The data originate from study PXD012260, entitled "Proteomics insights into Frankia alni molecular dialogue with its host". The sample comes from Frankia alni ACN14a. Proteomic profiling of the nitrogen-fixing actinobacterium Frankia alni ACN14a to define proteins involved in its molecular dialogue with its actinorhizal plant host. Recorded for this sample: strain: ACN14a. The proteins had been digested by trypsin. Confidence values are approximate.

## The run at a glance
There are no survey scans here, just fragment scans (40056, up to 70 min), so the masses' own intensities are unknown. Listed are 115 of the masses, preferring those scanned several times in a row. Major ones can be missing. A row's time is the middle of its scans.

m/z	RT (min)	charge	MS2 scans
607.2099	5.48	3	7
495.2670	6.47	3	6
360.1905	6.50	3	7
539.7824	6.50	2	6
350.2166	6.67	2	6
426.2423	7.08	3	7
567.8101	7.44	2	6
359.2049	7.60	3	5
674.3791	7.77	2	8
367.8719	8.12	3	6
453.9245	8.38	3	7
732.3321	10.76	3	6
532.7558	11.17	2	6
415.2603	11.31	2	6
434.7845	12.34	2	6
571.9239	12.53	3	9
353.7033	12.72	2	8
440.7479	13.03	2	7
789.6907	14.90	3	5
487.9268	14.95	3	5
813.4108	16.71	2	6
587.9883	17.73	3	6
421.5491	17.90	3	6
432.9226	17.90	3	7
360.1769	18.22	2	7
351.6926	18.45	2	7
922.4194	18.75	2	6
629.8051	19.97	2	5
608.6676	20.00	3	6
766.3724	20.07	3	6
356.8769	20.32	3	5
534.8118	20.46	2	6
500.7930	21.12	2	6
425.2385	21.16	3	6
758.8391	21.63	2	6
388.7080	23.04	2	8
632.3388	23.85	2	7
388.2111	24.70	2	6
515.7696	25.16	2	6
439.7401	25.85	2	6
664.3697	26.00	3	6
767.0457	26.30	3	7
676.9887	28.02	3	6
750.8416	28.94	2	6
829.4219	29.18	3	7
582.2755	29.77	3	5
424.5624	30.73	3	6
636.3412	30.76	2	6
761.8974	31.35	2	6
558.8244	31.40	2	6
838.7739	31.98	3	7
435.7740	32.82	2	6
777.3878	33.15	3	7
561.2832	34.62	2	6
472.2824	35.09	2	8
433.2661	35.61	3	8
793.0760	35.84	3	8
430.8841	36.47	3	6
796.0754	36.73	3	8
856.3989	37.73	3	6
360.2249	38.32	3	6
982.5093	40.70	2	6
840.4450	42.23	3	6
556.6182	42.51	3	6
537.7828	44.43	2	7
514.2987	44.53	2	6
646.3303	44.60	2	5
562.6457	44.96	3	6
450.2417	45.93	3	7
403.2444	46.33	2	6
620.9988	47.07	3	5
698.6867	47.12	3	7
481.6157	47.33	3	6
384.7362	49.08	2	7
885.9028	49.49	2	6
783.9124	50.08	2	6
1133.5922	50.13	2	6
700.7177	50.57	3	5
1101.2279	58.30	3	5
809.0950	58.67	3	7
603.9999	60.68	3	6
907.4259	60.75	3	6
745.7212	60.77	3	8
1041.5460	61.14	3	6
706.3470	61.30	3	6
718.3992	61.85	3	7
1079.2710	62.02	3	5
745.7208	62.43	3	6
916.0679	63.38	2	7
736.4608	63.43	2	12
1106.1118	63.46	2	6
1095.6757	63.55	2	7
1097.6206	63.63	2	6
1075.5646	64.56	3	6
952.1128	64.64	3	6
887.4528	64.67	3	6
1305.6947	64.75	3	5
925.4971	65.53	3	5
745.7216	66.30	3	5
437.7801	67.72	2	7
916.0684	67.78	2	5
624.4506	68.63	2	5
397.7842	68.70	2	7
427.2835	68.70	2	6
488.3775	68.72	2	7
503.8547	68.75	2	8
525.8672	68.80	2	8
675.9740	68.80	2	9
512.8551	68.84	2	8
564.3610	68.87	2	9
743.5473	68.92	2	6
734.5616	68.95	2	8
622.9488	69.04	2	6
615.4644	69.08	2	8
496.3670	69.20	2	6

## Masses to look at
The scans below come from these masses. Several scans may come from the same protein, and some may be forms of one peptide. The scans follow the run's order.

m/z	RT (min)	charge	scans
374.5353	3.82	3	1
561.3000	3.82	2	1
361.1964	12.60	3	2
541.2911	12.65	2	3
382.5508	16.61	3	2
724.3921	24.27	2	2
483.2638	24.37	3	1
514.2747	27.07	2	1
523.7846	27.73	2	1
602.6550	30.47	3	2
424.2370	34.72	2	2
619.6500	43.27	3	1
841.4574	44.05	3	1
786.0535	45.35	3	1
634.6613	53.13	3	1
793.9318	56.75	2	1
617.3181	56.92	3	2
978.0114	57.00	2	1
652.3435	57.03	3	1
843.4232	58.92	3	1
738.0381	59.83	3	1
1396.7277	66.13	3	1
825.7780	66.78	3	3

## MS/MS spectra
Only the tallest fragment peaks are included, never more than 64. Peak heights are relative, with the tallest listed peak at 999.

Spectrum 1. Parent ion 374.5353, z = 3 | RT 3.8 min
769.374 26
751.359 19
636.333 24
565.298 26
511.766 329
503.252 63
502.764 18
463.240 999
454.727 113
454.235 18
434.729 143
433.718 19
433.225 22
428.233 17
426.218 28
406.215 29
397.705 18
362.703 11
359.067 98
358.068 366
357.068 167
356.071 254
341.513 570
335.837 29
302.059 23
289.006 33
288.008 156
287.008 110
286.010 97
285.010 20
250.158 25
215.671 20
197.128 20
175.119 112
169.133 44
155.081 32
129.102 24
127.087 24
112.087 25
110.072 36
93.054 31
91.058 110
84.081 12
Assignments: 175.119 (y1) | 362.703 (y6++) | 406.215 (y7++) | 434.729 (y8++) | 463.240 (y9++) | 511.766 (y10++) | 341.513 (y10+++) | 197.128 (b2) | 428.233 (y3-NH3) | 565.298 (y4-NH3) | 636.333 (y5-NH3) | 397.705 (y7-NH3++) | 426.218 (y8-NH3++) | 454.235 (y9-H2O++) | 454.727 (y9-NH3++) | 502.764 (y10-H2O++) | 503.252 (y10-NH3++) | 169.133 (a2) | 127.087 (int PG-CO) | 155.081 (int PG) | 110.072 (immonium H) | 112.087 (immonium R-NH3)
Putative IDs:
* VPGGSAAHNRR (confidence 99%)
Protein: Aspartate--tRNA(Asp/Asn) ligase (aspS, Q0RRF5)

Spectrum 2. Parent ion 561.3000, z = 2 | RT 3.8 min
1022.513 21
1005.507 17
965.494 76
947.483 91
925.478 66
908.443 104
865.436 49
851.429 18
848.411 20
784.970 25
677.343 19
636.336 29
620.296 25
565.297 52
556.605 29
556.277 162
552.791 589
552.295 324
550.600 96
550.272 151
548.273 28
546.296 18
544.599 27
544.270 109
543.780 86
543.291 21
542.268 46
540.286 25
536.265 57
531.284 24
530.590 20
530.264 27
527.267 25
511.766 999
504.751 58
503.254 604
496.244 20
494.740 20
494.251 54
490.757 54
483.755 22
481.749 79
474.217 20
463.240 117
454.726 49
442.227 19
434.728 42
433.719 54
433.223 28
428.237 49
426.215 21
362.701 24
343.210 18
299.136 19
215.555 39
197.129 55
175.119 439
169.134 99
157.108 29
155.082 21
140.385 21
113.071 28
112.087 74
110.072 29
Same neutral mass as scan 1, in a different charge state and at about the same time. Shared peaks include scan 1's b2, y1, y6++, y8++, y9++ and y10++.
Assignments: 175.119 (y1) | 362.701 (y6++) | 434.728 (y8++) | 925.478 (y9) | 463.240 (y9++) | 1022.513 (y10) | 511.766 (y10++) | 197.129 (b2) | 540.286 (b7) | 677.343 (b8) | 947.483 (b10) | 157.108 (y1-H2O) | 428.237 (y3-NH3) | 565.297 (y4-NH3) | 636.336 (y5-NH3) | 851.429 (y8-NH3) | 426.215 (y8-NH3++) | 908.443 (y9-NH3) | 454.726 (y9-NH3++) | 1005.507 (y10-NH3) | 503.254 (y10-NH3++) | 169.134 (a2) | 552.295 (precursor-H2O++) | 552.791 (precursor-NH3++) | 155.082 (int PG) | 299.136 (int PGGS) | 110.072 (immonium H) | 112.087 (immonium R-NH3)
Putative IDs:
* VPGGSAAHNRR (confidence 99%)
Protein: Aspartate--tRNA(Asp/Asn) ligase (aspS, Q0RRF5)

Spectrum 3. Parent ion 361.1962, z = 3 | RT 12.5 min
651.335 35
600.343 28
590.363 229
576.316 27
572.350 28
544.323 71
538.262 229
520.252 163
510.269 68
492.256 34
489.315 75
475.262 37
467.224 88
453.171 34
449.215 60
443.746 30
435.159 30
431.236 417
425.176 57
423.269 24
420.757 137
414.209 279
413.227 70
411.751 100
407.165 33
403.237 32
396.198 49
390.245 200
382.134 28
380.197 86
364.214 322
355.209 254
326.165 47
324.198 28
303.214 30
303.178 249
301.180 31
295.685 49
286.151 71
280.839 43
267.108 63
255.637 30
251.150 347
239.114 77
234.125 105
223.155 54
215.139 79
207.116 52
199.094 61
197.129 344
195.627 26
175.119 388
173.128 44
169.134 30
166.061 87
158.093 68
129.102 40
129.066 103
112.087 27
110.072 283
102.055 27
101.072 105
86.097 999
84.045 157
Assignments: 175.119 (y1) | 303.178 (y2) | 431.236 (y3) | 544.323 (y4) | 251.150 (b2) | 380.197 (b3) | 467.224 (b4) | 538.262 (b5) | 158.093 (y1-NH3) | 286.151 (y2-NH3) | 413.227 (y3-H2O) | 414.209 (y3-NH3) | 449.215 (b4-H2O) | 520.252 (b5-H2O) | 223.155 (a2) | 510.269 (a5) | 239.114 (int HE-CO) | 267.108 (int HE) | 425.176 (int HESA) | 84.045 (immonium E-H2O) | 86.097 (immonium L/I) | 101.072 (immonium Q) | 102.055 (immonium E) | 110.072 (immonium H) | 112.087 (immonium R-NH3)
Putative IDs:
* IHESALQQR (confidence 99%)
Protein: Aspartate--tRNA(Asp/Asn) ligase (aspS, Q0RRF5)

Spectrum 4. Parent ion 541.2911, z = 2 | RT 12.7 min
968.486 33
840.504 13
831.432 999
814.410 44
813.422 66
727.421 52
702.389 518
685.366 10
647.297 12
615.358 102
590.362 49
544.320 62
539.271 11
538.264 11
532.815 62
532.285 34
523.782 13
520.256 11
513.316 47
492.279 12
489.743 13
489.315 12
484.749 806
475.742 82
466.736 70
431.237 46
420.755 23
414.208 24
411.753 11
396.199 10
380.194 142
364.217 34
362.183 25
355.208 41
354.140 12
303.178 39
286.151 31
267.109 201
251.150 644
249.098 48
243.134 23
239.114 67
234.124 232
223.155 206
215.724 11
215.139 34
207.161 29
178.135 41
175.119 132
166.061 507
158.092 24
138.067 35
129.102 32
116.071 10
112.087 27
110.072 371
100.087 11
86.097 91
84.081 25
The same neutral mass as scan 3, in a different charge state and at about the same time. Recurring here: scan 3's b2, b3, b5, y1, y2, y3 and y4.
Assignments: 175.119 (y1) | 303.178 (y2) | 431.237 (y3) | 544.320 (y4) | 615.358 (y5) | 702.389 (y6) | 831.432 (y7) | 968.486 (y8) | 484.749 (y8++) | 251.150 (b2) | 380.194 (b3) | 538.264 (b5) | 158.092 (y1-NH3) | 286.151 (y2-NH3) | 414.208 (y3-NH3) | 685.366 (y6-NH3) | 813.422 (y7-H2O) | 814.410 (y7-NH3) | 475.742 (y8-H2O++) | 362.183 (b3-H2O) | 520.256 (b5-H2O) | 223.155 (a2) | 532.285 (precursor-H2O++) | 239.114 (int HE-CO) | 249.098 (int HE-H2O) | 267.109 (int HE) | 354.140 (int HES) | 86.097 (immonium L/I) | 110.072 (immonium H) | 112.087 (immonium R-NH3)
Putative IDs:
* IHESALQQR (confidence 99%)
Protein: Aspartate--tRNA(Asp/Asn) ligase (aspS, Q0RRF5)
Probable co-eluting peptide: EILHTVSKR (2+, m/z 541.82): 243.134 (b2) | 489.315 (y4) | 590.362 (y5) | 727.421 (y6) | 840.504 (y7)

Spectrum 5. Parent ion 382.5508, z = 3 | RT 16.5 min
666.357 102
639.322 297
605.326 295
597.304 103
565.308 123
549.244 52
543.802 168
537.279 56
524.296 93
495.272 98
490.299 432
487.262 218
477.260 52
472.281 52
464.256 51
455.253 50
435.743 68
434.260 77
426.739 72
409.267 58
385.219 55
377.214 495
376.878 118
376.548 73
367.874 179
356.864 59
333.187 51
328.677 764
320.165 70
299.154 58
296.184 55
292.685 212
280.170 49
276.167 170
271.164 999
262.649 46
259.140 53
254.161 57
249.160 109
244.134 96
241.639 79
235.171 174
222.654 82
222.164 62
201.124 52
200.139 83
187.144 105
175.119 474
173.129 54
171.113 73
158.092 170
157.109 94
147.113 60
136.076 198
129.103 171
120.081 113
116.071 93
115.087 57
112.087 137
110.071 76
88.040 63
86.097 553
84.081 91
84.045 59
Assignments: 175.119 (y1) | 276.167 (y2) | 377.214 (y3) | 490.299 (y4) | 605.326 (y5) | 495.272 (y8++) | 157.109 (b2++) | 271.164 (b4++) | 328.677 (b5++) | 385.219 (b6++) | 435.743 (b7++) | 158.092 (y1-NH3) | 259.140 (y2-NH3) | 296.184 (b2-NH3) | 409.267 (b3-NH3) | 524.296 (b4-NH3) | 262.649 (b4-NH3++) | 639.322 (b5-NH3) | 320.165 (b5-NH3++) | 426.739 (b7-H2O++) | 477.260 (b8-H2O++) | 376.548 (precursor-H2O+++) | 376.878 (precursor-NH3+++) | 86.097 (immonium L/I) | 88.040 (immonium D) | 112.087 (immonium R-NH3)
Putative IDs:
* RRLDDLTTR (confidence 99%)
Protein: Aspartate--tRNA(Asp/Asn) ligase (aspS, Q0RRF5)

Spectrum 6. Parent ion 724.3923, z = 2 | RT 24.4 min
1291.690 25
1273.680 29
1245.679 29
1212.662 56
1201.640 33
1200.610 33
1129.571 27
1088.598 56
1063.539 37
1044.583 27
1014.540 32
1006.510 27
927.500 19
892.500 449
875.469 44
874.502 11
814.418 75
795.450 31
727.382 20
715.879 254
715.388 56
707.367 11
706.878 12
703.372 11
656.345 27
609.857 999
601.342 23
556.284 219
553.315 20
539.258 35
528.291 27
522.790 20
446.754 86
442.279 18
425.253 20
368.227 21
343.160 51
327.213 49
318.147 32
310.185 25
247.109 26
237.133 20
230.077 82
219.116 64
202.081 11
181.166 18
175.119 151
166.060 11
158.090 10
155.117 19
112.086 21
Assignments: 175.119 (y1) | 442.279 (y4) | 795.450 (y8) | 892.500 (y9) | 446.754 (y9++) | 553.315 (y11++) | 609.857 (y12++) | 230.077 (b2) | 343.160 (b3) | 556.284 (b5) | 1006.510 (b10) | 158.090 (y1-NH3) | 368.227 (y3-NH3) | 425.253 (y4-NH3) | 875.469 (y9-NH3) | 1088.598 (y11-NH3) | 601.342 (y12-NH3++) | 539.258 (b5-NH3) | 202.081 (a2) | 528.291 (a5) | 715.388 (precursor-H2O++) | 715.879 (precursor-NH3++) | 327.213 (int LGR) | 112.086 (immonium R-NH3)
Putative IDs:
* NDLGRPPAGQGPLR (confidence 99%)
Protein: Aspartate--tRNA(Asp/Asn) ligase (aspS, Q0RRF5)

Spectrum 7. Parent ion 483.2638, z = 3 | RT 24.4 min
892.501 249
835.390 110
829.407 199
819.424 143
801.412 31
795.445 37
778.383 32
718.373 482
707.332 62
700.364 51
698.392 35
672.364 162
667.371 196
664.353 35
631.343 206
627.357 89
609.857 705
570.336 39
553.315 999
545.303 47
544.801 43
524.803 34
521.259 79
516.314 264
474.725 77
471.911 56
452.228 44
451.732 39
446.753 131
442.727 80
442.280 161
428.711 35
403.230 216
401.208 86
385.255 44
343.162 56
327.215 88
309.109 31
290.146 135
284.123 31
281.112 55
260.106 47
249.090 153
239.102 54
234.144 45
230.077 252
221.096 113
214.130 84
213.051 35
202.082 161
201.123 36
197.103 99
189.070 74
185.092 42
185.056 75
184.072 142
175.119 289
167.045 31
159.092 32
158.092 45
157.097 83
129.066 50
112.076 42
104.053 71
Same neutral mass as scan 6, in a different charge state and at about the same time. Recurring here: scan 6's b3, y1, y4, y8, y9, y9++, y11++ and y12++.
Assignments: 175.119 (y1) | 385.255 (y3) | 442.280 (y4) | 570.336 (y5) | 627.357 (y6) | 698.392 (y7) | 795.445 (y8) | 892.501 (y9) | 446.753 (y9++) | 524.803 (y10++) | 553.315 (y11++) | 609.857 (y12++) | 667.371 (y13++) | 230.077 (b2) | 343.162 (b3) | 158.092 (y1-NH3) | 544.801 (y11-NH3++) | 213.051 (b2-NH3) | 202.082 (a2) | 129.066 (int AG) | 214.130 (int GR) | 327.215 (int LGR) | 545.303 (y11-NH3++ M+1)
Putative IDs:
* NDLGRPPAGQGPLR (confidence 99%)
Protein: Aspartate--tRNA(Asp/Asn) ligase (aspS, Q0RRF5)
Probable co-eluting peptide: M[Oxidation]TSDLIDR (2+, m/z 483.73): 249.090 (b2) | 290.146 (y2) | 403.230 (y3) | 516.314 (y4) | 631.343 (y5) | 718.373 (y6) | 819.424 (y7)

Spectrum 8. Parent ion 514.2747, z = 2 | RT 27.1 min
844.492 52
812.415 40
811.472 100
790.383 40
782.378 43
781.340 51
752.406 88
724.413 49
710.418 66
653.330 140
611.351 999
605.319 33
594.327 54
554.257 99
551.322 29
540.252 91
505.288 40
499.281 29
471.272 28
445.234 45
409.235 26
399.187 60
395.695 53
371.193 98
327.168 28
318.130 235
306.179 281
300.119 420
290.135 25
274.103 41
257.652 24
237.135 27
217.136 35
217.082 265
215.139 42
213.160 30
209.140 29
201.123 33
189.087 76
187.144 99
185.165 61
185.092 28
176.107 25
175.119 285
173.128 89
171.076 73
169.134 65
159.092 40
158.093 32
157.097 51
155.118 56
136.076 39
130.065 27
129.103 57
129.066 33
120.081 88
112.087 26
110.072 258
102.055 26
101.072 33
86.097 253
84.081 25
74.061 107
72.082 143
Assignments: 175.119 (y1) | 257.652 (y4++) | 611.351 (y5) | 306.179 (y5++) | 710.418 (y6) | 811.472 (y7) | 217.082 (b2) | 318.130 (b3) | 158.093 (y1-NH3) | 594.327 (y5-NH3) | 300.119 (b3-H2O) | 399.187 (b4-H2O) | 74.061 (a1) | 189.087 (a2) | 290.135 (a3) | 173.128 (int TV-CO) | 201.123 (int TV) | 72.082 (immonium V) | 86.097 (immonium L/I) | 102.055 (immonium E) | 112.087 (immonium R-NH3)
Putative IDs:
* TDTVPPIER (confidence 99%)
Protein: Aspartate--tRNA(Asp/Asn) ligase (aspS, Q0RRF5)
Probable co-eluting peptide: GRPNDLVHVYTDR (3+, m/z 514.60): 540.252 (b5) | 554.257 (y4) | 653.330 (y5) | 752.406 (b7) | 790.383 (y6)

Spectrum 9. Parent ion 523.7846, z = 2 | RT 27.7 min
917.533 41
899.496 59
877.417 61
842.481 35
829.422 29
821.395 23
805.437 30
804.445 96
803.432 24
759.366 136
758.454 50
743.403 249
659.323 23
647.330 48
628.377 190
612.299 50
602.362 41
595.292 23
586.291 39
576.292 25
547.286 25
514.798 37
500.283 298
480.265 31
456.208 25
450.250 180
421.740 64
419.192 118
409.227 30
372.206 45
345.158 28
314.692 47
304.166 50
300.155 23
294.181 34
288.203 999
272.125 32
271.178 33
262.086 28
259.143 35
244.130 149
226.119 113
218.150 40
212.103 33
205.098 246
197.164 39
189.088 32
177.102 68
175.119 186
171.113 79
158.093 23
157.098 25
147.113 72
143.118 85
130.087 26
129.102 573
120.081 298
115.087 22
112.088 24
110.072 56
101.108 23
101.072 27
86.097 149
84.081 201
Assignments: 175.119 (y1) | 288.203 (y2) | 500.283 (y4) | 628.377 (y5) | 314.692 (y5++) | 743.403 (y6) | 372.206 (y6++) | 421.740 (y7++) | 899.496 (y8) | 450.250 (y8++) | 205.098 (b2) | 304.166 (b3) | 419.192 (b4) | 547.286 (b5) | 759.366 (b7) | 158.093 (y1-NH3) | 271.178 (y2-NH3) | 177.102 (a2) | 129.102 (int GV-CO) | 157.098 (int GV) | 244.130 (int DK) | 272.125 (int GVD) | 456.208 (int DKPD) | 84.081 (immonium K-NH3) | 86.097 (immonium L/I) | 101.108 (immonium K) | 112.088 (immonium R-NH3) | 120.081 (immonium F)
Putative IDs:
* FGVDKPDLR (confidence 99%)
Protein: Aspartate--tRNA(Asp/Asn) ligase (aspS, Q0RRF5)

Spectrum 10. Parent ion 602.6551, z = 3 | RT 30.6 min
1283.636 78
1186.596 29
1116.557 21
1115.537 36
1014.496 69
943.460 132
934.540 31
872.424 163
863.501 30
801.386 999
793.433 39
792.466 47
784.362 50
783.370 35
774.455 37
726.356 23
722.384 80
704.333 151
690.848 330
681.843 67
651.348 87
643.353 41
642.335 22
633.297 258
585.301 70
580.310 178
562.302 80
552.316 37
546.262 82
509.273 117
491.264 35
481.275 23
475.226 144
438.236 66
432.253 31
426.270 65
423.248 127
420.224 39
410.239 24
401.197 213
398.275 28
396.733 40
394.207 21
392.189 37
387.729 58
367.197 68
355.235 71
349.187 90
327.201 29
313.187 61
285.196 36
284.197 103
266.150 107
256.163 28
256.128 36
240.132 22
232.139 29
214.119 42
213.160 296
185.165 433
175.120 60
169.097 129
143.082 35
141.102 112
Assignments: 232.139 (y2) | 475.226 (y5) | 546.262 (y6) | 633.297 (y7) | 704.333 (y8) | 801.386 (y9) | 401.197 (y9++) | 872.424 (y10) | 943.460 (y11) | 1014.496 (y12) | 1115.537 (y13) | 1186.596 (y14) | 1283.636 (y15) | 690.848 (y16++) | 213.160 (b2) | 284.197 (b3) | 355.235 (b4) | 426.270 (b5) | 792.466 (b9) | 863.501 (b10) | 934.540 (b11) | 783.370 (y9-H2O) | 784.362 (y9-NH3) | 392.189 (y9-H2O++) | 681.843 (y16-H2O++) | 774.455 (b9-H2O) | 185.165 (a2) | 398.275 (a5) | 141.102 (int AP-CO) | 143.082 (int AA) | 169.097 (int AP) | 214.119 (int AAA) | 240.132 (int AAP) | 256.128 (int PAS) | 256.163 (int IAA) | 266.150 (int APP) | 327.201 (int IAAA) | 367.197 (int PPAT) | 438.236 (int PPATA) | 509.273 (int PPATAA)
Putative IDs:
* VIAAAPPATAAAPASAGGERG (confidence 99%)
Protein: Aspartate--tRNA(Asp/Asn) ligase (aspS, Q0RRF5)

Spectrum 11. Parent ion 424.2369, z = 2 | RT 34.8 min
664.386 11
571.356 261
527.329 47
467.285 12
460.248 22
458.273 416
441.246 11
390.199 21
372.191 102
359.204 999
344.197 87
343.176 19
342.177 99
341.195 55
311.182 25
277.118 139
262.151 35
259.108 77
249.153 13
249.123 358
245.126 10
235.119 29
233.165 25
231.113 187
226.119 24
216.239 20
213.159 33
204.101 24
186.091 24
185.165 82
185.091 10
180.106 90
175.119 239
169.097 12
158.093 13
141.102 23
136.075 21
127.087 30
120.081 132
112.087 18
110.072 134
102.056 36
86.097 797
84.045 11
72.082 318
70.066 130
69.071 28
Assignments: 175.119 (y1) | 262.151 (y2) | 359.204 (y3) | 458.273 (y4) | 571.356 (y5) | 277.118 (b2) | 390.199 (b3) | 158.093 (y1-NH3) | 245.126 (y2-NH3) | 341.195 (y3-H2O) | 342.177 (y3-NH3) | 441.246 (y4-NH3) | 259.108 (b2-H2O) | 372.191 (b3-H2O) | 102.056 (a1) | 249.123 (a2) | 185.091 (int PS) | 185.165 (int IV-CO) | 213.159 (int IV) | 70.066 (immonium P) | 72.082 (immonium V) | 84.045 (immonium E-H2O) | 86.097 (immonium L/I) | 112.087 (immonium R-NH3) | 120.081 (immonium F)
Putative IDs:
* EFIVPSR (confidence 99%)
Protein: Aspartate--tRNA(Asp/Asn) ligase (aspS, Q0RRF5)

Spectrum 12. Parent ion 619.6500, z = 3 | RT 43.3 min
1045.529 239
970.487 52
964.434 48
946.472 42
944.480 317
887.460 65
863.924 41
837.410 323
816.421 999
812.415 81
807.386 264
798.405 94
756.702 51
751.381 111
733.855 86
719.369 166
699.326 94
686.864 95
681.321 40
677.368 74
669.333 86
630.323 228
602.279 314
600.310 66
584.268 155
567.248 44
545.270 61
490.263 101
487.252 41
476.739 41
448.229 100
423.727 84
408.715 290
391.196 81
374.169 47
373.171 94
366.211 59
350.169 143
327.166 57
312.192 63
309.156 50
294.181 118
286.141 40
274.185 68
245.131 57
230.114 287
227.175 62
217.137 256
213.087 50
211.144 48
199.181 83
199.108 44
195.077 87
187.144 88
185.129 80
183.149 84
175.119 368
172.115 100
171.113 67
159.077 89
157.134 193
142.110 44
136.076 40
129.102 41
Assignments: 175.119 (y1) | 391.196 (y3) | 490.263 (y4) | 719.369 (y6) | 816.421 (y7) | 408.715 (y7++) | 887.460 (y8) | 944.480 (y9) | 1045.529 (y10) | 230.114 (b2) | 374.169 (b4) | 487.252 (b5) | 602.279 (b6) | 699.326 (b7) | 812.415 (b8) | 970.487 (b10) | 600.310 (y5-H2O) | 798.405 (y7-H2O) | 213.087 (b2-NH3) | 584.268 (b6-H2O) | 681.321 (b7-H2O) | 159.077 (int TG) | 171.113 (int GL) | 183.149 (int PL-CO) | 199.108 (int PT) | 211.144 (int PL) | 286.141 (int GLD) | 294.181 (int PLT-H2O) | 309.156 (int PTQ-H2O) | 312.192 (int PLT) | 327.166 (int PTQ) | 373.171 (int SGLD)
Putative IDs:
* TQSGLDPLTGAPTQVTDR (confidence 99%)
Protein: Aspartate--tRNA(Asp/Asn) ligase (aspS, Q0RRF5)

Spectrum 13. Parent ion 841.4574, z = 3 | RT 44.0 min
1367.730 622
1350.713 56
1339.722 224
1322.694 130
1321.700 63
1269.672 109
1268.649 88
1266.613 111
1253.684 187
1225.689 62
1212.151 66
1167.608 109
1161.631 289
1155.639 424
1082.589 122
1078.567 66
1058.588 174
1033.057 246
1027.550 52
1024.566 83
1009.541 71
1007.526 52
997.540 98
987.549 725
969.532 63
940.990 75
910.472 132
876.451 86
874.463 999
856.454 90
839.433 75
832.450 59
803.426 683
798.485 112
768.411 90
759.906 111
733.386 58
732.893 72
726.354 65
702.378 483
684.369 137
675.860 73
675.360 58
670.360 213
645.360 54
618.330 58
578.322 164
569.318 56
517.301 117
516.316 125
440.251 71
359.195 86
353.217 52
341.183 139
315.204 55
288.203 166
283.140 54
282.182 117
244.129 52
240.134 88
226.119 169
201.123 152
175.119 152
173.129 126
Assignments: 175.119 (y1) | 288.203 (y2) | 516.316 (y4) | 645.360 (y5) | 702.378 (y6) | 803.426 (y7) | 874.463 (y8) | 987.549 (y9) | 1058.588 (y10) | 1155.639 (y11) | 578.322 (y11++) | 1269.672 (y12) | 940.990 (y18++) | 997.540 (y19++) | 1033.057 (y20++) | 1082.589 (y21++) | 1161.631 (y23++) | 1212.151 (y24++) | 201.123 (b2) | 359.195 (b4) | 798.485 (b8) | 1253.684 (b13) | 1367.730 (b14) | 684.369 (b14++) | 732.893 (b15++) | 768.411 (b16++) | 856.454 (y8-H2O) | 969.532 (y9-H2O) | 569.318 (y11-H2O++) | 1322.694 (y13-H2O) | 240.134 (b3-H2O) | 341.183 (b4-H2O) | 440.251 (b5-H2O) | 1350.713 (b14-NH3) | 675.360 (b14-H2O++) | 675.860 (b14-NH3++) | 759.906 (b16-NH3++) | 173.129 (a2) | 1225.689 (a13) | 282.182 (int PAL) | 283.140 (int ANP) | 353.217 (int PALA)
Putative IDs:
* VTGTVAIRPEGTANPALATGEVELR (confidence 99%)
Protein: Aspartate--tRNA(Asp/Asn) ligase (aspS, Q0RRF5)

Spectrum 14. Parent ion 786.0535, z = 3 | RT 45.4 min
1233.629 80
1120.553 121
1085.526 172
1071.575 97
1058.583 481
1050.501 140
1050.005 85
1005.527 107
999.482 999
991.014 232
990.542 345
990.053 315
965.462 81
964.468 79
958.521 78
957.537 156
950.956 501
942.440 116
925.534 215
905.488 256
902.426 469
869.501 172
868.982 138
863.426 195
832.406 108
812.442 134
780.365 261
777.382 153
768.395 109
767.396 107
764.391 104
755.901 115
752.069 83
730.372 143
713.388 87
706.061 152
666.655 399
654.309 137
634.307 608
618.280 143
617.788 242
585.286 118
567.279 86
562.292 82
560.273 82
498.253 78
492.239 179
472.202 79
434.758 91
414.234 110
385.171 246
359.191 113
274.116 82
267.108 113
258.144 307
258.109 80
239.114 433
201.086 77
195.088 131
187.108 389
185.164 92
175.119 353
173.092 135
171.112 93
Assignments: 175.119 (y1) | 492.239 (y4) | 777.382 (y7) | 560.273 (y10++) | 617.788 (y11++) | 780.365 (y14++) | 902.426 (y16++) | 950.956 (y17++) | 999.482 (y18++) | 1050.005 (y19++) | 1085.526 (y20++) | 187.108 (b2) | 258.144 (b3) | 359.191 (b4) | 942.440 (y17-NH3++) | 258.109 (int ADA) | 1050.501 (y19++ M+1)
Putative IDs:
* SVATPPPFPLDDRADAVDESTR (confidence 99%)
Protein: Aspartate--tRNA(Asp/Asn) ligase (aspS, Q0RRF5)

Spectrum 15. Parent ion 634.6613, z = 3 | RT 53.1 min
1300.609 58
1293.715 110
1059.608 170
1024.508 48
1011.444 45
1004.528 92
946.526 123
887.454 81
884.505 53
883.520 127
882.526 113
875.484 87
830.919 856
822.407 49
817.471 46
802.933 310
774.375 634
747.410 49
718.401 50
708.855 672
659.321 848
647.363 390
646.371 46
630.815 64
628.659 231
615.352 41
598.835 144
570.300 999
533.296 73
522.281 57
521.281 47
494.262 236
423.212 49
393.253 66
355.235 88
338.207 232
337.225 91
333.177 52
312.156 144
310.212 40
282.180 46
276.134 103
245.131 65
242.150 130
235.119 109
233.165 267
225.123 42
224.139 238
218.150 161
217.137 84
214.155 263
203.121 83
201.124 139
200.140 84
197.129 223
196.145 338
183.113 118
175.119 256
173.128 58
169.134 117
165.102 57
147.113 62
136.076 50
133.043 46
Assignments: 175.119 (y1) | 521.281 (y4) | 494.262 (y7++) | 630.815 (y10++) | 659.321 (y11++) | 708.855 (y12++) | 774.375 (y13++) | 830.919 (y14++) | 887.454 (y15++) | 242.150 (b2) | 355.235 (b3) | 1300.609 (y11-NH3) | 822.407 (y14-NH3++) | 224.139 (b2-H2O) | 225.123 (b2-NH3) | 337.225 (b3-H2O) | 338.207 (b3-NH3) | 214.155 (a2) | 628.659 (precursor-H2O+++) | 217.137 (int LM-CO) | 245.131 (int LM) | 276.134 (int FQ) | 136.076 (immonium Y)
Putative IDs:
* QLLMVGGTDRYFQFAR (confidence 99%)
Protein: Aspartate--tRNA(Asp/Asn) ligase (aspS, Q0RRF5)

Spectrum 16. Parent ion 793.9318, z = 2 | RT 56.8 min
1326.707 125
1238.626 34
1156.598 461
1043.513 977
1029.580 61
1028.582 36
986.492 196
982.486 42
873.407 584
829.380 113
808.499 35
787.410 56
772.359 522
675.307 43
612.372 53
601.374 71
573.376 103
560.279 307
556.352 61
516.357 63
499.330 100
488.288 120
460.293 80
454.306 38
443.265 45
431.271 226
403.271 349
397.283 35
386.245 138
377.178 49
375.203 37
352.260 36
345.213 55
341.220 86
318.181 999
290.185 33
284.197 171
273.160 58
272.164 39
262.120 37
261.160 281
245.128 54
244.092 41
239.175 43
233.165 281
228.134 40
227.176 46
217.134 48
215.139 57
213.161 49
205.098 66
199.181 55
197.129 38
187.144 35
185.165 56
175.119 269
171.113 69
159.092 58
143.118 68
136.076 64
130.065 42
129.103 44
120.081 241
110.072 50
Assignments: 175.119 (y1) | 560.279 (y5) | 675.307 (y6) | 772.359 (y7) | 873.407 (y8) | 986.492 (y9) | 1043.513 (y10) | 1156.598 (y11) | 1326.707 (y13) | 261.160 (b2) | 318.181 (b3) | 601.374 (b6) | 233.165 (a2) | 290.185 (a3) | 573.376 (a6) | 143.118 (int GL-CO) | 171.113 (int GL) | 187.144 (int IT-CO) | 197.129 (int IT-H2O) | 199.181 (int LL-CO) | 205.098 (int FG) | 215.139 (int IT) | 227.176 (int LL) | 284.197 (int GLL) | 341.220 (int GLLG) | 397.283 (int LLGI) | 120.081 (immonium F)
Putative IDs:
* IFGLLGITPDEANAR (confidence 99%)
Protein: Aspartate--tRNA(Asp/Asn) ligase (aspS, Q0RRF5)

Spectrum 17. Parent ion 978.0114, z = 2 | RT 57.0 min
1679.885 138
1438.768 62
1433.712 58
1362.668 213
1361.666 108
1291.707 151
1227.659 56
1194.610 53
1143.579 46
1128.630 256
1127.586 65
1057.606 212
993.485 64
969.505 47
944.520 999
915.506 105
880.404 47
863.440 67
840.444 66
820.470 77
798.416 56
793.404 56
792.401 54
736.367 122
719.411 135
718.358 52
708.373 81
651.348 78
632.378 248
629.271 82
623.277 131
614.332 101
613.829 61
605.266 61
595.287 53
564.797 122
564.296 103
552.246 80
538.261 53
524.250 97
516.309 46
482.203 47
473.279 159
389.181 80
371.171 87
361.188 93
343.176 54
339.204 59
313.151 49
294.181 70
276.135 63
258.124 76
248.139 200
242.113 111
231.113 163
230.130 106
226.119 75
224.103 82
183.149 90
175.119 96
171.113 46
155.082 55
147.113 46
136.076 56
Assignments: 147.113 (y1) | 294.181 (y2) | 632.378 (y5) | 719.411 (y6) | 944.520 (y8) | 1057.606 (y9) | 1291.707 (y11) | 1438.768 (y12) | 1679.885 (y15) | 840.444 (y15++) | 276.135 (b2) | 258.124 (b2-H2O) | 880.404 (b8-H2O) | 993.485 (b9-H2O) | 248.139 (a2) | 155.082 (int PG) | 224.103 (int PGS-H2O) | 226.119 (int PQ) | 242.113 (int PGS) | 313.151 (int PQS) | 339.204 (int LPQ) | 389.181 (int FPGS) | 538.261 (int PQSPQ) | 552.246 (int PGSFY) | 651.348 (int PQSPQL) | 136.076 (immonium Y)
Putative IDs:
* QFPGSFYALPQSPQLFK (confidence 99%)
Protein: Aspartate--tRNA(Asp/Asn) ligase (aspS, Q0RRF5)
Probable co-eluting peptide: LGFRPEQLGEVVAVAPAC[Carbamidomethyl]GLAGFDVGAAR (3+, m/z 976.51): 171.113 (b2) | 175.119 (y1) | 792.401 (y8) | 863.440 (y9) | 1127.586 (b10) | 1361.666 (y14)

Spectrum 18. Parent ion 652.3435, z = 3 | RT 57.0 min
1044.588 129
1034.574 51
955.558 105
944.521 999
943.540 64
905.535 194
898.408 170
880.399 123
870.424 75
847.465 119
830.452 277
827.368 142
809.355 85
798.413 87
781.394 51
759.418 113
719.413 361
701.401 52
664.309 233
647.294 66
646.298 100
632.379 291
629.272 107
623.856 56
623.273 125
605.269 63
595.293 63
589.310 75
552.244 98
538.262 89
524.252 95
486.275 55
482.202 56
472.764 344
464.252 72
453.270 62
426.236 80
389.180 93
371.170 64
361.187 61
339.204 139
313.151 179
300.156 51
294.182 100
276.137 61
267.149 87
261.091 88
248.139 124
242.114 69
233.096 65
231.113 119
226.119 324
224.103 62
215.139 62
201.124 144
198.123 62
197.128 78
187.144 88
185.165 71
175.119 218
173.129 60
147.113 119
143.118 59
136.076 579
The same neutral mass as scan 17, in a different charge state and at about the same time. The peaks in common include scan 17's b2, y1, y2, y5, y6 and y8.
Assignments: 147.113 (y1) | 294.182 (y2) | 632.379 (y5) | 719.413 (y6) | 847.465 (y7) | 944.521 (y8) | 472.764 (y8++) | 276.137 (b2) | 664.309 (b6) | 827.368 (b7) | 898.408 (b8) | 701.401 (y6-H2O) | 830.452 (y7-NH3) | 464.252 (y8-NH3++) | 646.298 (b6-H2O) | 809.355 (b7-H2O) | 880.399 (b8-H2O) | 248.139 (a2) | 198.123 (int PQ-CO) | 224.103 (int PGS-H2O) | 226.119 (int PQ) | 242.114 (int PGS) | 313.151 (int PQS) | 339.204 (int LPQ) | 389.180 (int FPGS) | 426.236 (int LPQS) | 486.275 (int PQLF) | 538.262 (int PQSPQ) | 552.244 (int PGSFY) | 136.076 (immonium Y)
Putative IDs:
* QFPGSFYALPQSPQLFK (confidence 99%)
Protein: Aspartate--tRNA(Asp/Asn) ligase (aspS, Q0RRF5)

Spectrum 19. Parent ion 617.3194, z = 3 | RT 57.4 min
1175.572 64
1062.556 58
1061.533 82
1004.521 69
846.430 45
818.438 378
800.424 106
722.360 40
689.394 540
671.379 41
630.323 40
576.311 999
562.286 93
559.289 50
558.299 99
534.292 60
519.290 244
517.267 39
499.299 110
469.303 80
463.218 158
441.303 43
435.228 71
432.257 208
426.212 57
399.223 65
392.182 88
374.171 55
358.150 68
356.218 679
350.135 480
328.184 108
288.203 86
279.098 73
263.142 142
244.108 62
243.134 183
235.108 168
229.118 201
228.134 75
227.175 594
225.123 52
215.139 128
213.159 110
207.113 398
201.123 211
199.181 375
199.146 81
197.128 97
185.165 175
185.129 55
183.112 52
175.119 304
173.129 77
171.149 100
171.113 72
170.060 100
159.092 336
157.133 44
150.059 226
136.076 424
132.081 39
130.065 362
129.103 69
Assignments: 175.119 (y1) | 288.203 (y2) | 432.257 (y4) | 519.290 (y5) | 576.311 (y6) | 689.394 (y7) | 818.438 (y8) | 1004.521 (y9) | 1061.533 (y10) | 1175.572 (y11) | 235.108 (b2) | 350.135 (b3) | 463.218 (b4) | 562.286 (b5) | 846.430 (b8) | 558.299 (y6-H2O) | 559.289 (y6-NH3) | 671.379 (y7-H2O) | 800.424 (y8-H2O) | 207.113 (a2) | 534.292 (a5) | 171.113 (int LG) | 173.129 (int SI-CO) | 183.112 (int SI-H2O) | 185.165 (int LV-CO) | 201.123 (int SI) | 213.159 (int LV) | 215.139 (int EL-CO) | 225.123 (int EL-H2O) | 228.134 (int LN) | 229.118 (int DL) | 243.134 (int EL) | 244.108 (int GW) | 279.098 (int YD) | 328.184 (int DLV) | 358.150 (int NGW) | 392.182 (int YDL) | 136.076 (immonium Y) | 159.092 (immonium W)
Putative IDs:
* AYDLVLNGWELGSGSIR (confidence 99%)
Protein: Aspartate--tRNA(Asp/Asn) ligase (aspS, Q0RRF5)

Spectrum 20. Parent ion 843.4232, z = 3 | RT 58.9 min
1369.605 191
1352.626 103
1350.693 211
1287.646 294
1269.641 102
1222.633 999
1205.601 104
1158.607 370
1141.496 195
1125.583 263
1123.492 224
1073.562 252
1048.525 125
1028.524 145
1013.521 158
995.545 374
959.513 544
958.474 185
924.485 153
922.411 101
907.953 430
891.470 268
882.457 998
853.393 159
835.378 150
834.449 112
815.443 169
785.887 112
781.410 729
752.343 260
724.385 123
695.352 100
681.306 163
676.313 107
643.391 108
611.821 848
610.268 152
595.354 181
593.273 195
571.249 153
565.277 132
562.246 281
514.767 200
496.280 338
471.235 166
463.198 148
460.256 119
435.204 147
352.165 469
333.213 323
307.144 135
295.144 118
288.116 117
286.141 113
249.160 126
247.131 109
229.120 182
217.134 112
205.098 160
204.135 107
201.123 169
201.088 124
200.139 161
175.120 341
Assignments: 175.120 (y1) | 460.256 (y4) | 834.449 (y8) | 891.470 (y9) | 1028.524 (y10) | 514.767 (y10++) | 1125.583 (y11) | 1222.633 (y12) | 611.821 (y12++) | 1350.693 (y14) | 785.887 (y16++) | 907.953 (y18++) | 958.474 (y19++) | 205.098 (b2) | 352.165 (b3) | 1205.601 (y12-NH3) | 695.352 (b6-H2O) | 286.141 (int GID) | 593.273 (int PFGYGA)
Putative IDs:
* FGFFLTPFGYGAPPHGGFAVGIDR as its M+1 isotope (confidence 99%)
Protein: Aspartate--tRNA(Asp/Asn) ligase (aspS, Q0RRF5)

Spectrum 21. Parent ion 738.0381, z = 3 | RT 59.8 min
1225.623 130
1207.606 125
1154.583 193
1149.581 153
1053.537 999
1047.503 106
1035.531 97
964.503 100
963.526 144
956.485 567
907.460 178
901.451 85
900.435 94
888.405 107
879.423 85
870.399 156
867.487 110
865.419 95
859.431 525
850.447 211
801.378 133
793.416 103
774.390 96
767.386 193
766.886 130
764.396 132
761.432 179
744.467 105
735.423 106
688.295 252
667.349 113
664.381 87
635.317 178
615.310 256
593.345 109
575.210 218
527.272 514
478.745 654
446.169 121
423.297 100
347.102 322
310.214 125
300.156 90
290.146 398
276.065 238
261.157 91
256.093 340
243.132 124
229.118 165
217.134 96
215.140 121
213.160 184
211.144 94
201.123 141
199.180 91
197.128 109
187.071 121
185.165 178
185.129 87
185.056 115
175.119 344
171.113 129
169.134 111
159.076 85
Assignments: 175.119 (y1) | 290.146 (y2) | 615.310 (y5) | 859.431 (y7) | 956.485 (y8) | 478.745 (y8++) | 1053.537 (y9) | 527.272 (y9++) | 1154.583 (y10) | 1225.623 (y11) | 276.065 (b2) | 347.102 (b3) | 446.169 (b4) | 575.210 (b5) | 688.295 (b6) | 801.378 (b7) | 888.405 (b8) | 1035.531 (y9-H2O) | 1207.606 (y11-H2O) | 870.399 (b8-H2O) | 171.113 (int AV) | 201.123 (int LS) | 211.144 (int PL) | 215.140 (int EI-CO) | 229.118 (int VE) | 243.132 (int EI) | 300.156 (int AVE) | 667.349 (int PPFPLD)
Putative IDs:
* DC[Carbamidomethyl]AVEILSVATPPPFPLDDR (confidence 99%)
Protein: Aspartate--tRNA(Asp/Asn) ligase (aspS, Q0RRF5)

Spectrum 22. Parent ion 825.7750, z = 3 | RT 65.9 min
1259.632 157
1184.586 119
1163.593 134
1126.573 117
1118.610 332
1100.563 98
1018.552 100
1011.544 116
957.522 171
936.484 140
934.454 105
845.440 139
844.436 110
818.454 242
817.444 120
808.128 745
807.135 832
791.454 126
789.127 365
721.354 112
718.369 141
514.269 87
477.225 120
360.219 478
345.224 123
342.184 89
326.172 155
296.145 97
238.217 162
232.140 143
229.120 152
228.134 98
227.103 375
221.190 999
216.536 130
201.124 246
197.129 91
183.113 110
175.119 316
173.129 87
Assignments: no assignments
Putative IDs: no reliable match

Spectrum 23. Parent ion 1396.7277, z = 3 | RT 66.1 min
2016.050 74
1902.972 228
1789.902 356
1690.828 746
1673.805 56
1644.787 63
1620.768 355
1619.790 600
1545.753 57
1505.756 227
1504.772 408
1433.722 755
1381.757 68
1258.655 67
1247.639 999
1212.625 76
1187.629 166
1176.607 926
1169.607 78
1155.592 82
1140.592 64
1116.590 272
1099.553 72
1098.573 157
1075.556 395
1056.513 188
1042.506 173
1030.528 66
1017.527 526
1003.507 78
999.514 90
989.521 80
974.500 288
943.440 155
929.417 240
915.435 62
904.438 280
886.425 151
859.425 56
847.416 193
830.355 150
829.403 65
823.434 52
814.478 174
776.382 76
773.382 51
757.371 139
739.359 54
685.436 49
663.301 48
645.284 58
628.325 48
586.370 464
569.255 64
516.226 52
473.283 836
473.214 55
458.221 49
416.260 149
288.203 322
Assignments: 288.203 (y2) | 416.260 (y3) | 473.283 (y4) | 586.370 (y5) | 685.436 (y6) | 814.478 (y7) | 974.500 (y8) | 1075.556 (y9) | 1176.607 (y10) | 1247.639 (y11) | 1433.722 (y12) | 1504.772 (y13) | 1619.790 (y14) | 1690.828 (y15) | 1789.902 (y16) | 1902.972 (y17) | 2016.050 (y18) | 663.301 (b6) | 776.382 (b7) | 847.416 (b8) | 904.438 (b9) | 1017.527 (b10) | 1116.590 (b11) | 1187.629 (b12) | 1258.655 (b13) | 1545.753 (b16) | 1673.805 (y15-NH3) | 645.284 (b6-H2O) | 829.403 (b8-H2O) | 886.425 (b9-H2O) | 999.514 (b10-H2O) | 1098.573 (b11-H2O) | 1169.607 (b12-H2O)
Putative IDs:
* FLSADELAGIVAATDAVEGDLLLLVADAWATTC[Carbamidomethyl]EVLGQLR as its M+1 isotope (confidence 99%)
Protein: Aspartate--tRNA(Asp/Asn) ligase (aspS, Q0RRF5)

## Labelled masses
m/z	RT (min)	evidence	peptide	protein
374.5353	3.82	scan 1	VPGGSAAHNRR	aspS
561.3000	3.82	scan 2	VPGGSAAHNRR	aspS
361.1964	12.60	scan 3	IHESALQQR	aspS
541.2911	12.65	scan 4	IHESALQQR	aspS
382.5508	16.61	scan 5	RRLDDLTTR	aspS
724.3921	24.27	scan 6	NDLGRPPAGQGPLR	aspS
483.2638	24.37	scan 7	NDLGRPPAGQGPLR	aspS
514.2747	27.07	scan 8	TDTVPPIER	aspS
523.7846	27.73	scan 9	FGVDKPDLR	aspS
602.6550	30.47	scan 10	VIAAAPPATAAAPASAGGERG	aspS
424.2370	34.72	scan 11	EFIVPSR	aspS
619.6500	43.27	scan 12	TQSGLDPLTGAPTQVTDR	aspS
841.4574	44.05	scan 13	VTGTVAIRPEGTANPALATGEVELR	aspS
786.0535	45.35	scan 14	SVATPPPFPLDDRADAVDESTR	aspS
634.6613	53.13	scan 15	QLLMVGGTDRYFQFAR	aspS
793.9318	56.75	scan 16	IFGLLGITPDEANAR	aspS
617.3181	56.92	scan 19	AYDLVLNGWELGSGSIR	aspS
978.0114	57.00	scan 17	QFPGSFYALPQSPQLFK	aspS
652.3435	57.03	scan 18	QFPGSFYALPQSPQLFK	aspS
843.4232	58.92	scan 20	FGFFLTPFGYGAPPHGGFAVGIDR as its M+1 isotope	aspS
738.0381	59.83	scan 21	DC[Carbamidomethyl]AVEILSVATPPPFPLDDR	aspS
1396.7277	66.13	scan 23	FLSADELAGIVAATDAVEGDLLLLVADAWATTC[Carbamidomethyl]EVLGQLR as its M+1 isotope	aspS
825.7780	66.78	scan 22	unknown	-

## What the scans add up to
- Scans 1, 2, 3, 4, 5, 6, 7, 8, 9, 10, 11, 12, 13, 14, 15, 16, 17, 18, 19, 20, 21 and 23: 18 peptides of Aspartate--tRNA(Asp/Asn) ligase (aspS, Q0RRF5). These scans cover residues 91-144, 198-237, 284-292, 302-310, 341-359, 386-439, 488-552, 572-589 and 598-618 of its 618 residues.